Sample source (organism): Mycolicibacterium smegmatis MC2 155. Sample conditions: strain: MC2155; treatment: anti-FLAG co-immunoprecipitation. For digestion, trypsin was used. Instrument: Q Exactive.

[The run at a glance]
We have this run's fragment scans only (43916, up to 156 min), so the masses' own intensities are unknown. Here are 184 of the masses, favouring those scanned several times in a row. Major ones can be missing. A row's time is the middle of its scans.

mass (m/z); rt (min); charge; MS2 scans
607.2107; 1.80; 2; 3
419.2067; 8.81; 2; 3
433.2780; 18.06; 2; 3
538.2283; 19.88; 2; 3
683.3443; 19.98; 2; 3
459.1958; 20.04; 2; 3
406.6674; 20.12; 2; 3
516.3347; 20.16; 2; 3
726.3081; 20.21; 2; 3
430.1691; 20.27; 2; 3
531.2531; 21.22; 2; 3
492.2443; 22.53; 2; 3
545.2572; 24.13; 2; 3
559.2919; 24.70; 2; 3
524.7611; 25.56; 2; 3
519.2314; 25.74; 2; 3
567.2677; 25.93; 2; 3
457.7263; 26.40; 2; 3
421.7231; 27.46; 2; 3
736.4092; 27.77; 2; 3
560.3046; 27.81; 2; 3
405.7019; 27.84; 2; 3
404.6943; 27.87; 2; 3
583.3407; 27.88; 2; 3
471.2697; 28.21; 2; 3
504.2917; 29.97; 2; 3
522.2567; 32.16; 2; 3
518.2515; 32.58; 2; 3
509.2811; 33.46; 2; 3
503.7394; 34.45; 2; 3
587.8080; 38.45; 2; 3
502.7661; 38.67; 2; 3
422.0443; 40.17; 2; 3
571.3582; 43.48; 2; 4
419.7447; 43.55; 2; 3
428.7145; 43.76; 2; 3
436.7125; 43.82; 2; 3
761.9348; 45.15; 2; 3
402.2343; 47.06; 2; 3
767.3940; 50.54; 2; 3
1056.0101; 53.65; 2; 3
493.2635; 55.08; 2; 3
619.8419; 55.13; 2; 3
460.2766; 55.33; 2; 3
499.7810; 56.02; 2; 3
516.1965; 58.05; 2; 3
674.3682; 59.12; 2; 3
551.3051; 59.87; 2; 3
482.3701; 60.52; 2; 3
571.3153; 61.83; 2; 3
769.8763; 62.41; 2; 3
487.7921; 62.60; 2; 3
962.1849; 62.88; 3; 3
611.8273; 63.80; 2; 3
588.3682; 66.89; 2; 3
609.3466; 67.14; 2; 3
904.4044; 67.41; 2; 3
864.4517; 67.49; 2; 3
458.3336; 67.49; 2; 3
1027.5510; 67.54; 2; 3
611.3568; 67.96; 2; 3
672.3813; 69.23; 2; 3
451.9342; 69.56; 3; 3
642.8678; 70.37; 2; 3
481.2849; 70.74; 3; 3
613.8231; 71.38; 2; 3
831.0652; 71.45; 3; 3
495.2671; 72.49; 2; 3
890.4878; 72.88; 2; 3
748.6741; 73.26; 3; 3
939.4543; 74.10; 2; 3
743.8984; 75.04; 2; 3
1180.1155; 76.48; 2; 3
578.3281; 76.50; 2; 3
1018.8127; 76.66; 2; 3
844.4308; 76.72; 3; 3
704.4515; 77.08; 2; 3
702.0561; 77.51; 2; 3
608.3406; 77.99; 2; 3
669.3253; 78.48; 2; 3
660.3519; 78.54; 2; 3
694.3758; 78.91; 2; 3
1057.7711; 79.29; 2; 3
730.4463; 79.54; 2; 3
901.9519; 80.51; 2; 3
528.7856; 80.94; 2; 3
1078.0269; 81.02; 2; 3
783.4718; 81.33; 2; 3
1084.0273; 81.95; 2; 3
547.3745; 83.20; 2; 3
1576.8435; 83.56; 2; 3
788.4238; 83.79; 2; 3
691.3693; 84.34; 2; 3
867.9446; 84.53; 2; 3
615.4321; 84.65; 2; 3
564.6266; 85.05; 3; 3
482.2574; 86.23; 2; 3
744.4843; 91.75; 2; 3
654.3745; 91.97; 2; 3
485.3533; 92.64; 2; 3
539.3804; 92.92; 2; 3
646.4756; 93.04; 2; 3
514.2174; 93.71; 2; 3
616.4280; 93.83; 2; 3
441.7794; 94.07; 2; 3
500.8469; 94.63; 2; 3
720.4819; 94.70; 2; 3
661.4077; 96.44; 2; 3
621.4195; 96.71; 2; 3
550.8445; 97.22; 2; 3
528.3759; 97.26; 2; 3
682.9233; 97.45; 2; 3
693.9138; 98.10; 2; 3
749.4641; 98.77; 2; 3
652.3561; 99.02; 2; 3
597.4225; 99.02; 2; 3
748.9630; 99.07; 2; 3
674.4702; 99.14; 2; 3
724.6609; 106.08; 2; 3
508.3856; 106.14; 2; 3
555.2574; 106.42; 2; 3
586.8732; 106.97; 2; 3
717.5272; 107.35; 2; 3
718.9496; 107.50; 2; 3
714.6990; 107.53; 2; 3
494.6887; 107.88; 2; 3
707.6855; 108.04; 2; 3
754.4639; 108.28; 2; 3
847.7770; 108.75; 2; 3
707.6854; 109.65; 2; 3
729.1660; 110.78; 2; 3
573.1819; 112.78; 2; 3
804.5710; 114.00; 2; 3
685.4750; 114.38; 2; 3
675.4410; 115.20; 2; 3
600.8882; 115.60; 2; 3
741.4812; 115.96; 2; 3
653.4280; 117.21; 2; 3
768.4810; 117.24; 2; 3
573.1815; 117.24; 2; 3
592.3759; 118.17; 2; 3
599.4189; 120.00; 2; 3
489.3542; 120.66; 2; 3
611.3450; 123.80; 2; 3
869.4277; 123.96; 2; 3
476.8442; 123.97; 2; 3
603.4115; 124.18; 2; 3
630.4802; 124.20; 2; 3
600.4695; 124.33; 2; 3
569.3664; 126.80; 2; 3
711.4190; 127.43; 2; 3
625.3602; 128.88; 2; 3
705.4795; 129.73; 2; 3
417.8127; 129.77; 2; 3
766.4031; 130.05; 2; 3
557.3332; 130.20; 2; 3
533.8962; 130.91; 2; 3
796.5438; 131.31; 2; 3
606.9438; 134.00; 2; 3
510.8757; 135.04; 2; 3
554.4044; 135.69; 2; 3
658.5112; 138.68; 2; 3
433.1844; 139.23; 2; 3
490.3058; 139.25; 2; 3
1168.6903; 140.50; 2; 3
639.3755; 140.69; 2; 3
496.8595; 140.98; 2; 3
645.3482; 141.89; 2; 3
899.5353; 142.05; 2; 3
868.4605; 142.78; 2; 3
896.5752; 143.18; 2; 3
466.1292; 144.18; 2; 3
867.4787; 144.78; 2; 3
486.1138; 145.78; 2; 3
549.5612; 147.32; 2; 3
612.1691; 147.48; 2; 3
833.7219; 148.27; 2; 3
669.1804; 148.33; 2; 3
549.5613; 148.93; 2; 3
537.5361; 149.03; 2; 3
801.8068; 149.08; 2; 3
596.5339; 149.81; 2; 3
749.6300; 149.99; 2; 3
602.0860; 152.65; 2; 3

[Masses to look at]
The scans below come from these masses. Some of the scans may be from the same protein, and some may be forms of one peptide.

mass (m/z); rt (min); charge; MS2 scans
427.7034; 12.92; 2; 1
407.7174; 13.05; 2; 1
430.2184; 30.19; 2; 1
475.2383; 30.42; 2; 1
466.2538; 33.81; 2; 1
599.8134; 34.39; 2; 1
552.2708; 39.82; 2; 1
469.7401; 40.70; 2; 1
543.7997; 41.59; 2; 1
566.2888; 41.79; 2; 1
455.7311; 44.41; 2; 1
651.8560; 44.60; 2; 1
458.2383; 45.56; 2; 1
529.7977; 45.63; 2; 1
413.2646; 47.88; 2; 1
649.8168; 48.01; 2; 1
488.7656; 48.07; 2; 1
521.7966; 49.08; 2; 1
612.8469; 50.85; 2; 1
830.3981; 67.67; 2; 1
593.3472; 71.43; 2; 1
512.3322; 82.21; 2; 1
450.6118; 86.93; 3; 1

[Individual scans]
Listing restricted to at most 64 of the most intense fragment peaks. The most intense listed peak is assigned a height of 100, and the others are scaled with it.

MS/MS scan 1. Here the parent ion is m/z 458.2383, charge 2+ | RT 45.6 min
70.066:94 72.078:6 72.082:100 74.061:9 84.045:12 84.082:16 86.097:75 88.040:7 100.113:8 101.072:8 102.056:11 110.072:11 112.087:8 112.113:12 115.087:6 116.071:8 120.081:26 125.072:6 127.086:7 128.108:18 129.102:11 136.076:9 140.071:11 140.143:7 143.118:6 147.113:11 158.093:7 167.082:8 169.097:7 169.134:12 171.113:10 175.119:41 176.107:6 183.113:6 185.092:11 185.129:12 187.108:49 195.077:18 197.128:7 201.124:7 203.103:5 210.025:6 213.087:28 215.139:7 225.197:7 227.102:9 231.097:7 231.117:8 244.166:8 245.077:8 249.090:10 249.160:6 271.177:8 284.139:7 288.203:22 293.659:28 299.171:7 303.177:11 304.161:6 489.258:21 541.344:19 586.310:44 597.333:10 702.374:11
Best match: ETVPWQR
Reliability: almost certain, 99%
Close rivals: -
Ion assignments: 72.082 imm(V) | 70.066 imm(P) | 586.310 y4 | 175.119 y1 | 293.659 y4 2+ | 213.087 b2-H2O | 489.258 y3 | 84.045 imm(E-H2O) | 303.177 y2 | 102.056 a1 | 74.061 imm(T) | 112.087 imm(R-NH3) | 101.072 imm(Q) | 158.093 y1-NH3 | 231.097 b2 | 203.103 a2

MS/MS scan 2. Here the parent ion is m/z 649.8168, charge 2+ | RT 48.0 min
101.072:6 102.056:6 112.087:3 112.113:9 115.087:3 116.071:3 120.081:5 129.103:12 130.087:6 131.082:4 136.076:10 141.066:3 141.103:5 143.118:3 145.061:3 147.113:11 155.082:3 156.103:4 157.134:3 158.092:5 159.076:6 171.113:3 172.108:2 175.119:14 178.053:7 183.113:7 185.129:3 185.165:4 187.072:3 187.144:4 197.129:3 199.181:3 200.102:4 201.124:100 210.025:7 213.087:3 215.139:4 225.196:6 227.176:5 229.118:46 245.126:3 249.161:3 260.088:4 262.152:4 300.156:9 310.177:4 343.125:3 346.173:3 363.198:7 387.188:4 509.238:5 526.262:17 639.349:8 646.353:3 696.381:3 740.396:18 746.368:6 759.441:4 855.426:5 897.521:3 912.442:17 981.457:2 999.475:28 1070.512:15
Best match: DLASGDTIYTSR
Reliability: almost certain, 99%
Close rivals: -
Ion assignments: 201.124 a2 | 229.118 b2 | 999.475 y9 | 740.396 y6 | 526.262 y4 | 912.442 y8 | 1070.512 y10 | 175.119 y1 | 136.076 imm(Y) | 300.156 b3 | 639.349 y5 | 363.198 y3 | 159.076 internal-AS | 855.426 y7 | 158.092 y1-NH3 | 509.238 y4-NH3 | 131.082 internal-AS-CO | 262.152 y2 | 387.188 b4 | 260.088 internal-SGD | 215.139 internal-TI | 187.144 internal-TI-CO | 157.134 internal-LA-CO | 197.129 internal-TI-H2O | 141.066 internal-AS-H2O | 112.087 imm(R-NH3) | 185.129 internal-LA | 245.126 y2-NH3 | 145.061 internal-SG | 346.173 y3-NH3 | 981.457 y9-H2O

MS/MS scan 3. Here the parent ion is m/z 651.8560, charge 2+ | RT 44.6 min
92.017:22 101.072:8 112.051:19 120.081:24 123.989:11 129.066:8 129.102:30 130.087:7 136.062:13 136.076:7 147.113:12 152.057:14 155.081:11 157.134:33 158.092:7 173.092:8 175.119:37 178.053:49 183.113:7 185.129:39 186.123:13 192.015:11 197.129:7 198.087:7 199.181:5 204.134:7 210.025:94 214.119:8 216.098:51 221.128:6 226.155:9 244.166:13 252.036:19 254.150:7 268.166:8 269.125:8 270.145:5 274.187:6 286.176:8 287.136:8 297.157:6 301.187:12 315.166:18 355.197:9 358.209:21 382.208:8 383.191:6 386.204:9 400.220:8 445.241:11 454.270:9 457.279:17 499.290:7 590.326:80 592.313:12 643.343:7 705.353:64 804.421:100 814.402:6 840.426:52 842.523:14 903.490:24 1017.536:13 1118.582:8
Best match: LATNVVDGSATVR
Reliability: almost certain, 99%
Close rivals: -
Ion assignments: 804.421 y8 | 590.326 y6 | 705.353 y7 | 216.098 internal-TN | 185.129 b2 | 175.119 y1 | 157.134 a2 | 903.490 y9 | 358.209 y3-NH3 | 315.166 internal-TNV | 1017.536 y10 | 186.123 internal-NV-CO | 155.081 internal-AT-H2O | 386.204 internal-ATNV | 268.166 b3-H2O | 214.119 internal-NV | 287.136 internal-ATN | 400.220 b4 | 286.176 b3 | 269.125 internal-ATN-H2O | 1118.582 y11 | 173.092 internal-AT | 382.208 b4-H2O | 499.290 b5 | 643.343 precursor-NH3 2+ | 198.087 internal-TN-H2O | 158.092 y1-NH3 | 383.191 b4-NH3 | 297.157 internal-TNV-H2O | 274.187 y2

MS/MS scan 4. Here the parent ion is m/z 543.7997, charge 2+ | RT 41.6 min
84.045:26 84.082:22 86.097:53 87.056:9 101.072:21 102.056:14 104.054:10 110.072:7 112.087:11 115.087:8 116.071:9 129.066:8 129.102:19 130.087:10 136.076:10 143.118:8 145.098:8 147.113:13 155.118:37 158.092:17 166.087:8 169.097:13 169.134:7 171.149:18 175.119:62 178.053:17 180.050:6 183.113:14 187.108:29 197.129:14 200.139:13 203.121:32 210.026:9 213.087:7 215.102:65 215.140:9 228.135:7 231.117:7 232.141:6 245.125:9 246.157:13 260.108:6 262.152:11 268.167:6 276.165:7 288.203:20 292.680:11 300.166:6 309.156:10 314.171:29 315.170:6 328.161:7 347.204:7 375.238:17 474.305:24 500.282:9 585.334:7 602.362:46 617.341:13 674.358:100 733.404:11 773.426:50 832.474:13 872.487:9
Best match: VDVVGGNVATR
Reliability: almost certain, 99%
Close rivals: -
Ion assignments: 674.358 y7 | 215.102 b2 | 175.119 y1 | 773.426 y8 | 187.108 a2 | 314.171 b3 | 158.092 y1-NH3 | 617.341 y6 | 112.087 imm(R-NH3) | 87.056 imm(N) | 872.487 y9 | 347.204 y3 | 328.161 internal-VGGN | 276.165 y2 | 300.166 y6-H2O 2+

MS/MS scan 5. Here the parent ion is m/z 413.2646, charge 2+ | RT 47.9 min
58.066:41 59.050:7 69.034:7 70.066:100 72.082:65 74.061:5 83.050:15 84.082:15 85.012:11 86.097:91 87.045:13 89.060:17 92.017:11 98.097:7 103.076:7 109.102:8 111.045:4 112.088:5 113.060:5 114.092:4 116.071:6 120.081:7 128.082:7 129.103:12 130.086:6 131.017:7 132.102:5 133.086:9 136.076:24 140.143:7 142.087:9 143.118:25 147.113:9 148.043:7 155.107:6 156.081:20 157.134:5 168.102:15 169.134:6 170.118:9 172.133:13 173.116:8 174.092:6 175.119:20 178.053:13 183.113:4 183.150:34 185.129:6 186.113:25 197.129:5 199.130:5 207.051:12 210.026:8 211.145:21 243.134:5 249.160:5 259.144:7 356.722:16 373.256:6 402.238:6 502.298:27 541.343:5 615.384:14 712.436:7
Best match: LPIEVVR
Reliability: almost certain, 98%
Close rivals: -
Ion assignments: 70.066 imm(P) | 86.097 imm(L/I) | 72.082 imm(V) | 183.150 a2 | 502.298 y4 | 211.145 b2 | 175.119 y1 | 356.722 y6 2+ | 615.384 y5 | 712.436 y6 | 373.256 y3 | 112.088 imm(R-NH3) | 243.134 internal-IE

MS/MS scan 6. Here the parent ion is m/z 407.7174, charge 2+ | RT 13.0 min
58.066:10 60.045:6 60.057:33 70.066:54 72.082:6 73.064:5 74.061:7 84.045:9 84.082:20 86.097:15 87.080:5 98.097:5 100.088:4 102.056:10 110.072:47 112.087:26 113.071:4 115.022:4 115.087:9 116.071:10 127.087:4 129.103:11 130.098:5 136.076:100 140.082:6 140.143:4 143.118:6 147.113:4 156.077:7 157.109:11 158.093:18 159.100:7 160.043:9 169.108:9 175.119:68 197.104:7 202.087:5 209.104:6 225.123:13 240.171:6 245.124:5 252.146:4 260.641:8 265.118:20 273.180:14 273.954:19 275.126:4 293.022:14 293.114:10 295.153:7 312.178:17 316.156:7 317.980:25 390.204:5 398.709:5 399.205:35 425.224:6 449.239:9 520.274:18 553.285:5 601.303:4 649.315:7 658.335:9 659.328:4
Best match: RGPNAGSR
Reliability: almost certain, 99%
Close rivals: -
Ion assignments: 175.119 y1 | 70.066 imm(P) | 399.205 precursor-NH3 2+ | 112.087 imm(R-NH3) | 158.093 y1-NH3 | 157.109 y1-H2O | 658.335 y7 | 197.104 b2-NH3 | 425.224 b4 | 60.045 imm(S) | 245.124 y2-NH3 | 398.709 precursor-H2O 2+ | 553.285 b6 | 390.204 y4 | 601.303 y6

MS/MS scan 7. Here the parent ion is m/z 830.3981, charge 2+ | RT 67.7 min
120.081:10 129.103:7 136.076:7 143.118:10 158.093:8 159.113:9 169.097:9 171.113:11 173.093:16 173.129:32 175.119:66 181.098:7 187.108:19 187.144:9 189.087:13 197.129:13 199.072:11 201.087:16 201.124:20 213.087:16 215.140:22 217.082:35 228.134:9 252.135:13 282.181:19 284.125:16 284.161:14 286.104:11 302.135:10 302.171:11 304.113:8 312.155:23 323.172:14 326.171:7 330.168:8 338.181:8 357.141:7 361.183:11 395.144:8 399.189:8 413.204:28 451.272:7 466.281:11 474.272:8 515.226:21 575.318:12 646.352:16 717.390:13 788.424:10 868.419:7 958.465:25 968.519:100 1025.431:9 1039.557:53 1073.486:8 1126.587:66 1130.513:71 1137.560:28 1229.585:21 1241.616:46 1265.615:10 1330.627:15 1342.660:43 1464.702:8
Best match: DTLTVGDQSYEIYR
Reliability: almost certain, 99%
Close rivals: -
Ion assignments: 1130.513 y9 | 175.119 y1 | 217.082 b2 | 413.204 b4-H2O | 958.465 y7 | 312.155 b3-H2O | 1229.585 y10 | 1330.627 y11 | 189.087 a2 | 302.171 a3 | 199.072 b2-H2O | 158.093 y1-NH3 | 338.181 y2 | 1073.486 y8 | 330.168 b3 | 136.076 imm(Y) | 451.272 y3

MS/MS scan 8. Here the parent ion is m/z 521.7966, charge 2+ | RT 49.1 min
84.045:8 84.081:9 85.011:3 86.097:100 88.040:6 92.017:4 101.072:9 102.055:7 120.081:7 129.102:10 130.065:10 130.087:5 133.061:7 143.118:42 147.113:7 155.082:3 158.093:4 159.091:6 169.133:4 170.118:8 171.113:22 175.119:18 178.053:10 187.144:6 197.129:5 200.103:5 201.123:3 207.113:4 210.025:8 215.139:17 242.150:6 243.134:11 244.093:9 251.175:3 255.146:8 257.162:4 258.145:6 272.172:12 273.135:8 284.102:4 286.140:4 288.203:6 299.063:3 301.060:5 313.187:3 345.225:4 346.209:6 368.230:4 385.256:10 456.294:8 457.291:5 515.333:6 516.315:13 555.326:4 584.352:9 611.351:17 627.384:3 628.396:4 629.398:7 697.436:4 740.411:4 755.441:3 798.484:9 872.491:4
Best match: GLDQLGLAQK
Reliability: highly likely, 90%
Close rivals: -
Ion assignments: 86.097 imm(L/I) | 143.118 a2 | 171.113 b2 | 516.315 y5 | 129.102 y1-H2O | 101.072 imm(Q) | 84.081 imm(K-NH3) | 84.045 imm(Q-NH3) | 147.113 y1 | 629.398 y6 | 258.145 a3 | 346.209 y3 | 88.040 imm(D) | 242.150 internal-GLA | 130.087 y1-NH3 | 286.140 b3 | 872.491 y8 | 257.162 y2-H2O | 313.187 internal-LAQ
Likely also present: IETLQAIPR (2+), giving 175.119 y1 | 243.134 b2 | 272.172 y2 | 385.256 y3 | 456.294 y4 | 584.352 y5 | 697.436 y6 | 798.484 y7

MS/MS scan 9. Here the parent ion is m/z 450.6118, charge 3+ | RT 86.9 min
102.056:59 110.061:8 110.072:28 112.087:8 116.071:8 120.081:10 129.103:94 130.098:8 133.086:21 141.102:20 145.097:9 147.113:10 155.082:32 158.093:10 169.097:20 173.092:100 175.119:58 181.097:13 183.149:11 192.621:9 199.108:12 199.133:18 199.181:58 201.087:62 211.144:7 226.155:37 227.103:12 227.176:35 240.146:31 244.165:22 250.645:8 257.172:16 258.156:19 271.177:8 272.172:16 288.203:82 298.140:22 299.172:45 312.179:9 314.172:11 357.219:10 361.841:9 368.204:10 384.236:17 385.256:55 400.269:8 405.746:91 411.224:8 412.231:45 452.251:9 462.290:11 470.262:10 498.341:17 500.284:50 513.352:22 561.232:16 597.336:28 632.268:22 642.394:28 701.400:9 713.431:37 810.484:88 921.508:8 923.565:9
Best match: AELIIPAELKPR
Reliability: almost certain, 99%
Close rivals: -
Ion assignments: 173.092 a2 | 405.746 y7 2+ | 810.484 y7 | 201.087 b2 | 102.056 imm(E) | 175.119 y1 | 713.431 y6 | 642.394 y5 | 513.352 y4 | 298.140 internal-PAE | 272.172 y2 | 314.172 b3 | 462.290 y8 2+ | 357.219 y6 2+ | 158.093 y1-NH3 | 923.565 y8 | 112.087 imm(R-NH3) | 411.224 internal-IPAE | 400.269 y3

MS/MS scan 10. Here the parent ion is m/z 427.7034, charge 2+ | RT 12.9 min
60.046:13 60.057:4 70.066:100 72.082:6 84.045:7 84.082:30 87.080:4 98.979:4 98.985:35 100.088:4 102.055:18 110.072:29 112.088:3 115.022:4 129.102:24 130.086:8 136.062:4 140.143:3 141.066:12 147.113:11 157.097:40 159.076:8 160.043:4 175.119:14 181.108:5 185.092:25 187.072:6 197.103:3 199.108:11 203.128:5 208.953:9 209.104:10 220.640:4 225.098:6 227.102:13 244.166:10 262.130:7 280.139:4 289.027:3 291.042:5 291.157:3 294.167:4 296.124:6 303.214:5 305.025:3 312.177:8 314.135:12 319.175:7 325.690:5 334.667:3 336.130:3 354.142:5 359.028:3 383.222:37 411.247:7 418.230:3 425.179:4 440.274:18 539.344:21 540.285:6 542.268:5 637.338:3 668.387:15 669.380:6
Best match: GESHEAPK
Reliability: less likely, 35%
Close rivals: -
Ion assignments: 70.066 imm(P) | 84.082 imm(K-NH3) | 110.072 imm(H) | 129.102 y1-H2O | 102.055 imm(E) | 60.046 imm(S) | 147.113 y1 | 244.166 y2 | 130.086 y1-NH3 | 159.076 a2 | 84.045 imm(E-H2O) | 187.072 b2 | 354.142 internal-ESH | 425.179 internal-SHEA | 336.130 internal-ESH-H2O | 291.157 y5 2+
Likely also present: SPEVHRK (2+), giving 185.092 b2 | 303.214 y2 | 314.135 b3 | 440.274 y3 | 539.344 y4 | 668.387 y5

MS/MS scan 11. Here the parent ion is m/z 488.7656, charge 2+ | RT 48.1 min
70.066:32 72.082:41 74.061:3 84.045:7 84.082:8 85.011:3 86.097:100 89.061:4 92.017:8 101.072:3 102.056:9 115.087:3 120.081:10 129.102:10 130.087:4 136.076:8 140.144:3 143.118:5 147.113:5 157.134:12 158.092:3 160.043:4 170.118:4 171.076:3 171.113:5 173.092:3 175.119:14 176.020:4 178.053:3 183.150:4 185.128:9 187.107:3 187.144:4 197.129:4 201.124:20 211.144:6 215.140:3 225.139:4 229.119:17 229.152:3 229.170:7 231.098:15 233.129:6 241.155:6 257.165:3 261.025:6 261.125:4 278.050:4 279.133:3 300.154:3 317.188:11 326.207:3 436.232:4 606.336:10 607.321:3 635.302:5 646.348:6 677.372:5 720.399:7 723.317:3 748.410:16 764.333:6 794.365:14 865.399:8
Best match: VEAAGLNFR
Reliability: almost certain, 98%
Close rivals: -
Ion assignments: 86.097 imm(L/I) | 72.082 imm(V) | 201.124 a2 | 229.119 b2 | 748.410 y7 | 175.119 y1 | 606.336 y5 | 120.081 imm(F) | 102.056 imm(E) | 84.045 imm(E-H2O) | 171.113 internal-GL | 677.372 y6 | 143.118 internal-GL-CO | 436.232 y3 | 158.092 y1-NH3 | 300.154 b3

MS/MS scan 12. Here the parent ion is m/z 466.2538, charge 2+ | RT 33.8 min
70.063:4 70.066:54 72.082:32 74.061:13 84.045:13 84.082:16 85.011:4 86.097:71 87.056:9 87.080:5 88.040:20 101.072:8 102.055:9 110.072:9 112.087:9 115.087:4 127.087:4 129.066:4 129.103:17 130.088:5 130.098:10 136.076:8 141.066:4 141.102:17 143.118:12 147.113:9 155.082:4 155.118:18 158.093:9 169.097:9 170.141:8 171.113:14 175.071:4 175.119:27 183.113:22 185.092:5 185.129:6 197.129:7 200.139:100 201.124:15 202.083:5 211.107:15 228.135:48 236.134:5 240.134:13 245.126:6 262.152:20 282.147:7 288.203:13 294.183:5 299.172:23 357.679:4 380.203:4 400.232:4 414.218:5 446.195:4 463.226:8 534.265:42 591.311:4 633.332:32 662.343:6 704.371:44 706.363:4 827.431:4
Best match: NLAVASNSR
Reliability: almost certain, 99%
Close rivals: -
Ion assignments: 200.139 a2 | 86.097 imm(L/I) | 228.135 b2 | 704.371 y7 | 534.265 y5 | 72.082 imm(V) | 633.332 y6 | 175.119 y1 | 299.172 b3 | 262.152 y2 | 211.107 b2-NH3 | 171.113 internal-AV | 143.118 internal-AV-CO | 112.087 imm(R-NH3) | 158.093 y1-NH3 | 87.056 a1 | 463.226 y4 | 282.147 b3-NH3 | 185.129 internal-LA | 245.126 y2-NH3 | 202.083 internal-SN | 446.195 y4-NH3

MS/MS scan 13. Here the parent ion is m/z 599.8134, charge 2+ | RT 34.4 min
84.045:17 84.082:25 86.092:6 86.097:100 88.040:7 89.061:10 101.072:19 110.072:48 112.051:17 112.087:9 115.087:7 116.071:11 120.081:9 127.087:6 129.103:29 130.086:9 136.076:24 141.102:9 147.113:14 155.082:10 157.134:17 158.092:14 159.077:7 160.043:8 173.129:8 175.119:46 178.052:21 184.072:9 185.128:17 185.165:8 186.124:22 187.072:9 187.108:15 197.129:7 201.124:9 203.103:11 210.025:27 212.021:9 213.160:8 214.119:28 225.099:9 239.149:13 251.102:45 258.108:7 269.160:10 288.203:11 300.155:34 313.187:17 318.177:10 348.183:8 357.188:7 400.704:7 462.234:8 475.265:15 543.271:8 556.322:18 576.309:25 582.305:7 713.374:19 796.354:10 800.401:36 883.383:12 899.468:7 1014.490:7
Best match: LADVSHTAGTAR
Reliability: almost certain, 99%
Close rivals: -
Ion assignments: 86.097 imm(L/I) | 110.072 imm(H) | 175.119 y1 | 800.401 y8 | 300.155 b3 | 576.309 y6 | 713.374 y7 | 185.128 b2 | 157.134 a2 | 475.265 y5 | 158.092 y1-NH3 | 112.087 imm(R-NH3) | 348.183 y7-H2O 2+ | 543.271 y11 2+ | 400.704 y8 2+ | 899.468 y9 | 357.188 y7 2+ | 88.040 imm(D) | 1014.490 y10

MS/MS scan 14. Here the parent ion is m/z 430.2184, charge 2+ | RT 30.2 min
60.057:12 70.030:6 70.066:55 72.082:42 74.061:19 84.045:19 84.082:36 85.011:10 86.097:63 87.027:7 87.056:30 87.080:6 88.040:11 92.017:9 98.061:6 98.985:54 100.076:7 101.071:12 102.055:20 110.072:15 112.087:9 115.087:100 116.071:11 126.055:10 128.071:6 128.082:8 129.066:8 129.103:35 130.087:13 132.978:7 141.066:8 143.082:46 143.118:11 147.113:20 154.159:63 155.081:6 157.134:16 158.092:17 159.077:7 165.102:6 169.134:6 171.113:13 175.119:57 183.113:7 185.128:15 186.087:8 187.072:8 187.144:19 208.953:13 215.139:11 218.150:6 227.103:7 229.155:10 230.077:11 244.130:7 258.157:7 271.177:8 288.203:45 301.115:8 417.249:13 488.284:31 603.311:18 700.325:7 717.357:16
Best match: AANDAELR
Reliability: almost certain, 99%
Close rivals: -
Ion assignments: 115.087 a2 | 86.097 imm(L/I) | 175.119 y1 | 143.082 b2 | 288.203 y2 | 488.284 y4 | 87.056 imm(N) | 102.055 imm(E) | 84.045 imm(E-H2O) | 603.311 y5 | 158.092 y1-NH3 | 717.357 y6 | 417.249 y3 | 88.040 imm(D) | 112.087 imm(R-NH3) | 271.177 y2-NH3 | 301.115 internal-AND | 700.325 y6-NH3

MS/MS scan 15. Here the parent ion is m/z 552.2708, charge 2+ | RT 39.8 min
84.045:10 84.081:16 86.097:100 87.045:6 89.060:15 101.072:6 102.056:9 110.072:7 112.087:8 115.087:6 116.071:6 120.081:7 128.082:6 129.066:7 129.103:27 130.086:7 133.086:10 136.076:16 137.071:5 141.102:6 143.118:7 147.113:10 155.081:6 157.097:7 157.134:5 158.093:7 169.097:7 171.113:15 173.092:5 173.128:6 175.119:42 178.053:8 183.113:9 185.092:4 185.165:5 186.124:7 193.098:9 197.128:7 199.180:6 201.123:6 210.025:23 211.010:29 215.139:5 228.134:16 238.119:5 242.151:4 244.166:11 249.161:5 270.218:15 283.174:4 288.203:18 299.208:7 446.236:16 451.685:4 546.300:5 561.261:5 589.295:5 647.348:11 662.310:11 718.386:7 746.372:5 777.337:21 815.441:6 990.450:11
Best match: LGGVDTDAAER
Reliability: almost certain, 99%
Close rivals: -
Ion assignments: 86.097 imm(L/I) | 175.119 y1 | 777.337 y7 | 228.134 b3 | 446.236 y4 | 171.113 b2 | 662.310 y6 | 990.450 y10 | 84.045 imm(E-H2O) | 102.056 imm(E) | 112.087 imm(R-NH3) | 143.118 a2 | 158.093 y1-NH3 | 561.261 y5

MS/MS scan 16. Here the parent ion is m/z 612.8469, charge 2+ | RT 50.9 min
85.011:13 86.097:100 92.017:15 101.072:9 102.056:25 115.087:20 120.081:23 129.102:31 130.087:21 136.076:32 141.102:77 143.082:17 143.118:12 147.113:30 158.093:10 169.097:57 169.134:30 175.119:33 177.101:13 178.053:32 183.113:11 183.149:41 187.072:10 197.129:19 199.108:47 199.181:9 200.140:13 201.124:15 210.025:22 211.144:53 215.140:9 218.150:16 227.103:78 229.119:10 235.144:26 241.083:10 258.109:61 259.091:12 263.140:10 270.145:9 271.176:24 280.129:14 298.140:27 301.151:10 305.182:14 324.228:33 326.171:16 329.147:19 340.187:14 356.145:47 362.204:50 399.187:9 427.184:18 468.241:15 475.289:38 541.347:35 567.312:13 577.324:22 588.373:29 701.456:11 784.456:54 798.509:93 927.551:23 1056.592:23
Best match: APEEPLLIGSAK
Reliability: almost certain, 99%
Close rivals: -
Ion assignments: 86.097 imm(L/I) | 798.509 y8 | 141.102 a2 | 169.097 b2 | 362.204 y4 | 356.145 internal-PEE | 475.289 y5 | 324.228 internal-PLL | 129.102 y1-H2O | 147.113 y1 | 588.373 y6 | 298.140 b3 | 102.056 imm(E) | 1056.592 y10 | 927.551 y9 | 577.324 y11 2+ | 130.087 y1-NH3 | 427.184 b4 | 218.150 y2 | 201.124 y2-NH3 | 340.187 internal-EPL | 305.182 y3 | 280.129 b3-H2O | 200.140 y2-H2O | 701.456 y7 | 270.145 a3 | 399.187 a4

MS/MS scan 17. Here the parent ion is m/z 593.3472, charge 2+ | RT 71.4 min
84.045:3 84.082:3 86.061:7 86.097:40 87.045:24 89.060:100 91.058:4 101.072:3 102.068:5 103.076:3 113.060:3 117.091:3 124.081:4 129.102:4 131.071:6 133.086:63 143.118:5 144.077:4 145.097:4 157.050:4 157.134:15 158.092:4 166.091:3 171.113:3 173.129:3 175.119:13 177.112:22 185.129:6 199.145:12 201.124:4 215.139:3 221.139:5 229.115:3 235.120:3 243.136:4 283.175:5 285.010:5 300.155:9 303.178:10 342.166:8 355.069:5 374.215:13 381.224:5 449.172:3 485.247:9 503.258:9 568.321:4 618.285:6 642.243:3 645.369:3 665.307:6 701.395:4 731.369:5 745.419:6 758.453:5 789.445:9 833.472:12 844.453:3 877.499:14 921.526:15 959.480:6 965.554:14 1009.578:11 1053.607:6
Best match: AGVTVITLGAQR
Reliability: highly likely, 90%
Close rivals: -
Ion assignments: 86.097 imm(L/I) | 175.119 y1 | 374.215 y3 | 303.178 y2 | 758.453 y7 | 158.092 y1-NH3 | 101.072 a2 | 84.045 imm(Q-NH3) | 645.369 y6

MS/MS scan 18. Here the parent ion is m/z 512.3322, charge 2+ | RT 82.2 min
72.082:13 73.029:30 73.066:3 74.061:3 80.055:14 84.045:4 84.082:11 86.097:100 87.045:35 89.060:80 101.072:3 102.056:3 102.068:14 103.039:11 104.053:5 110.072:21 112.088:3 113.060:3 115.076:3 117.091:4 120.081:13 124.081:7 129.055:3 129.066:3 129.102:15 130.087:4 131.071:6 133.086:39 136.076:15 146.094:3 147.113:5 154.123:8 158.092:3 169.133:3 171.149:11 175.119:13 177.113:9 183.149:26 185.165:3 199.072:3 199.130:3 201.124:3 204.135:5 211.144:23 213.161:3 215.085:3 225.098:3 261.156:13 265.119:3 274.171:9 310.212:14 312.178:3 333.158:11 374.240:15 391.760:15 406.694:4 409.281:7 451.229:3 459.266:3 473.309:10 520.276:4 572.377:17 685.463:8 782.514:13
Best match: AGIPLVVLGGK
Reliability: almost certain, 99%
Close rivals: -
Ion assignments: 86.097 imm(L/I) | 572.377 y6 | 129.102 y1-H2O | 391.760 y8 2+ | 374.240 y4 | 310.212 internal-PLV | 261.156 y3 | 72.082 imm(V) | 782.514 y8 | 84.082 imm(K-NH3) | 473.309 y5 | 685.463 y7 | 409.281 internal-PLVV | 147.113 y1 | 204.135 y2 | 130.087 y1-NH3 | 129.066 b2 | 101.072 a2

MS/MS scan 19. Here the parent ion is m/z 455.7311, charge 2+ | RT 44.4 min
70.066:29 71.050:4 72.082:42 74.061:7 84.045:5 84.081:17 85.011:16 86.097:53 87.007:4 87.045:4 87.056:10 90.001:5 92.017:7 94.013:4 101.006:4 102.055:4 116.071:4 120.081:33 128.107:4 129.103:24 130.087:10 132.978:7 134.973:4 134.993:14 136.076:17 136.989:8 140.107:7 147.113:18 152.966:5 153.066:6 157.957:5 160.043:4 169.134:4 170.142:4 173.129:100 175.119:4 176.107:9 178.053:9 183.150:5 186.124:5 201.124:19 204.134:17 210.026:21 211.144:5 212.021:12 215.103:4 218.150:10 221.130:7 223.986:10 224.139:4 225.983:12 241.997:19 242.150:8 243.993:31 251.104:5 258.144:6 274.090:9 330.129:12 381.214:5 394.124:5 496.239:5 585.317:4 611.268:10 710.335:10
Best match: SLVDDYAK
Reliability: almost certain, 99%
Close rivals: -
Ion assignments: 173.129 a2 | 86.097 imm(L/I) | 72.082 imm(V) | 129.103 y1-H2O | 201.124 b2 | 147.113 y1 | 136.076 imm(Y) | 84.081 imm(K-NH3) | 330.129 internal-VDD | 218.150 y2 | 710.335 y6 | 130.087 y1-NH3 | 611.268 y5 | 394.124 internal-DDY | 381.214 y3 | 496.239 y4

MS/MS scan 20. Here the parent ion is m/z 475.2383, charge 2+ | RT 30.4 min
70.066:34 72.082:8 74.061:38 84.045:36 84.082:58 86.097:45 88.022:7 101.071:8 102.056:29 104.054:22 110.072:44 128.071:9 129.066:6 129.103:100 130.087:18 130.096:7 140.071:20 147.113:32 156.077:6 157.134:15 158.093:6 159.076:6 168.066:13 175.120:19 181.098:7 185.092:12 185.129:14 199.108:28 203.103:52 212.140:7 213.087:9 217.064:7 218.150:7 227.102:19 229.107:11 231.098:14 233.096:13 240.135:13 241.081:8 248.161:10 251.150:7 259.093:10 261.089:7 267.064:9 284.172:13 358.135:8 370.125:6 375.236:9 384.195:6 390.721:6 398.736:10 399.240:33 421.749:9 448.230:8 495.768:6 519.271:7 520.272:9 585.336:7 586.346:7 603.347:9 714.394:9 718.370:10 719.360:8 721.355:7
Best match: TEDGANITK with an M+1 precursor
Reliability: more likely than not, 65%
Close rivals: -
Ion assignments: 129.103 y1-H2O | 84.082 imm(K-NH3) | 203.103 a2 | 86.097 imm(L/I) | 74.061 a1 | 84.045 imm(E-H2O) | 147.113 y1 | 102.056 imm(E) | 130.087 y1-NH3 | 231.098 b2 | 248.161 y2 | 718.370 y7 | 603.347 y6 | 213.087 b2-H2O | 358.135 internal-DGAN | 585.336 y6-H2O

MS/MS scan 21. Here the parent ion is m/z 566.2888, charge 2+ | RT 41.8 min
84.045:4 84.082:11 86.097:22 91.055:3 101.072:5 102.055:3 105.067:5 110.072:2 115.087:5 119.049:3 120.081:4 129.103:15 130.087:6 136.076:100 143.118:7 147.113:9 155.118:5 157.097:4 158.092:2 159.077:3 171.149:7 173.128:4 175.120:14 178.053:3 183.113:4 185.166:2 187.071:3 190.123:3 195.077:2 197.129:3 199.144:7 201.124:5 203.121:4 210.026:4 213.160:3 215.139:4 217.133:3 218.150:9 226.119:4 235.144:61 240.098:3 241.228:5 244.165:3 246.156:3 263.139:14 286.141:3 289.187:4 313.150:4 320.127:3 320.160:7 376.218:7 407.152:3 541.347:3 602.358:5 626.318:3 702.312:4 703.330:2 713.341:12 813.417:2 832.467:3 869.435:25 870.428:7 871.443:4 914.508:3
Best match: YVGVSSYSAAK
Reliability: almost certain, 99%
Close rivals: -
Ion assignments: 136.076 imm(Y) | 235.144 a2 | 869.435 y9 | 129.103 y1-H2O | 263.139 b2 | 713.341 y7 | 84.082 imm(K-NH3) | 147.113 y1 | 218.150 y2 | 376.218 y4 | 320.160 b3 | 130.087 y1-NH3 | 201.124 y2-NH3 | 157.097 internal-VG | 289.187 y3 | 159.077 internal-SA | 626.318 y6

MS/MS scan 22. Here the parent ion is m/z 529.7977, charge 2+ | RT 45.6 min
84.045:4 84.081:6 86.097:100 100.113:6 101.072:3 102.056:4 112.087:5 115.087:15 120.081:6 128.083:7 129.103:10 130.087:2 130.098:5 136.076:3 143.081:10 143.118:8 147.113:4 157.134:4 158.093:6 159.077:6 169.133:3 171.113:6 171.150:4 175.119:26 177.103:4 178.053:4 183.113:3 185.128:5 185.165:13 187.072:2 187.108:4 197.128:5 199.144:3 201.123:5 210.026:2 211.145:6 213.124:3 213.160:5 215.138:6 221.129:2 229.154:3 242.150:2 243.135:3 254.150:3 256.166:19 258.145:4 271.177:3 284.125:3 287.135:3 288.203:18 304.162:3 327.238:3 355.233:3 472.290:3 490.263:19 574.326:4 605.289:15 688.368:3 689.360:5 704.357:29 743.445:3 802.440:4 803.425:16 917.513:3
Best match: AALVVDSVER
Reliability: almost certain, 99%
Close rivals: -
Ion assignments: 86.097 imm(L/I) | 704.357 y6 | 175.119 y1 | 256.166 b3 | 490.263 y4 | 803.425 y7 | 605.289 y5 | 115.087 a2 | 185.165 internal-LV-CO | 143.081 b2 | 158.093 y1-NH3 | 213.160 internal-LV | 112.087 imm(R-NH3) | 185.128 internal-AL | 157.134 internal-AL-CO | 187.108 internal-SV | 102.056 imm(E) | 84.045 imm(E-H2O) | 171.150 internal-VV-CO | 287.135 y2-NH3 | 199.144 internal-VV | 355.233 b4 | 327.238 a4 | 304.162 y2

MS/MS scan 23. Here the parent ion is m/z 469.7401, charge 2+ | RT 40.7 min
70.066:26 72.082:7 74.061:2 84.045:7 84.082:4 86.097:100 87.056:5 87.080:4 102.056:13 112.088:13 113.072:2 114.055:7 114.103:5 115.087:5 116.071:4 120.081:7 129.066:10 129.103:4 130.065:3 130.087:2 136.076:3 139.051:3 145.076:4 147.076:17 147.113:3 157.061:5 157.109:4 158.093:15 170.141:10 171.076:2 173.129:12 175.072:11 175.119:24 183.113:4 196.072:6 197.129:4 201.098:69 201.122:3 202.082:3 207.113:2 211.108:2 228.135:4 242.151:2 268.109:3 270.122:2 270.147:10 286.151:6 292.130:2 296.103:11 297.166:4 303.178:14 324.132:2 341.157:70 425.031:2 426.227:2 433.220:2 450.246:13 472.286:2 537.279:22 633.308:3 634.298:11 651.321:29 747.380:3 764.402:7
Best match: SSLNSFGAR
Reliability: almost certain, 99%
Close rivals: -
Ion assignments: 86.097 imm(L/I) | 651.321 y6 | 175.119 y1 | 537.279 y5 | 147.076 a2 | 158.093 y1-NH3 | 303.178 y3 | 450.246 y4 | 112.088 imm(R-NH3) | 173.129 internal-SL-CO | 175.072 b2 | 634.298 y6-NH3 | 129.066 internal-GA | 270.147 b3-H2O | 120.081 imm(F) | 764.402 y7 | 286.151 y3-NH3 | 157.061 b2-H2O | 87.056 imm(N) | 228.135 internal-LN | 183.113 internal-SL-H2O | 157.109 y1-H2O | 633.308 y6-H2O | 201.122 internal-SL | 747.380 y7-NH3 | 202.082 internal-NS | 426.227 y8 2+ | 292.130 internal-SFG | 433.220 y4-NH3

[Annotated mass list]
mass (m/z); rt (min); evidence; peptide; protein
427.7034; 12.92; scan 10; GESHEAPK (only a guess); pks, if the peptide is right
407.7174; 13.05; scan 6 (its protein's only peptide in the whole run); RGPNAGSR; garA (rests on one peptide)
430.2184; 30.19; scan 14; AANDAELR; pks
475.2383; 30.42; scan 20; TEDGANITK with an M+1 precursor (uncertain); acnA, if the peptide is right
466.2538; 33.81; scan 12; NLAVASNSR; Pyruvate ferredoxin/flavodoxin oxidoreductase family protein (A0R2G2)
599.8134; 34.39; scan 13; LADVSHTAGTAR; pks
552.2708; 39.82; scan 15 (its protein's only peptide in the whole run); LGGVDTDAAER; FAD dependent oxidoreductase (I7G4X0) (rests on one peptide)
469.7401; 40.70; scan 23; SSLNSFGAR; acnA
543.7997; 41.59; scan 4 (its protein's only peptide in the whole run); VDVVGGNVATR; guaB (rests on one peptide)
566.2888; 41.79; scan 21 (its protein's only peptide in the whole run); YVGVSSYSAAK; Oxidoreductase, aldo/keto reductase family (I7FNY1) (rests on one peptide)
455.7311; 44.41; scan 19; SLVDDYAK; Pyruvate ferredoxin/flavodoxin oxidoreductase family protein (A0R2G2)
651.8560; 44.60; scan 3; LATNVVDGSATVR; Pyruvate ferredoxin/flavodoxin oxidoreductase family protein (A0R2G2)
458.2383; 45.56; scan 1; ETVPWQR; pks
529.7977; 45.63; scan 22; AALVVDSVER; pks
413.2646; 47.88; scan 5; LPIEVVR; pks
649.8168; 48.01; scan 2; DLASGDTIYTSR; pks
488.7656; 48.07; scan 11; VEAAGLNFR; pks
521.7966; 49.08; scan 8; GLDQLGLAQK; Pyruvate ferredoxin/flavodoxin oxidoreductase family protein (A0R2G2)
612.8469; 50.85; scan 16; APEEPLLIGSAK; pks
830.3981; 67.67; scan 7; DTLTVGDQSYEIYR; acnA
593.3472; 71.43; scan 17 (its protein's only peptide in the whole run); AGVTVITLGAQR; FtsK domain-containing protein (I7G2E5) (rests on one peptide)
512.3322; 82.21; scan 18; AGIPLVVLGGK; acnA
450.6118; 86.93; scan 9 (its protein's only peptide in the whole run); AELIIPAELKPR; serC (rests on one peptide)

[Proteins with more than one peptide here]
- Scans 1, 2, 5, 11, 13, 14, 16 and 22: 8 peptides of Polyketide synthase (pks, Q3L885). These scans cover residues 343-354, 399-412, 488-499, 1075-1082, 2061-2070, 2468-2479 and 3002-3010 of its 3652 residues. Scan 10 may belong here too.
- Scans 3, 8, 12 and 19: 4 peptides of Pyruvate ferredoxin/flavodoxin oxidoreductase family protein (MSMEG_5100, A0R2G2). These scans cover residues 204-216, 749-758, 800-808 and 1095-1102 of its 1161 residues.
- Scans 7, 18 and 23: 3 peptides of Aconitate hydratase A (acnA, A0QX20). These scans cover residues 9-31 and 806-816 of its 943 residues. Scan 20 may belong here too.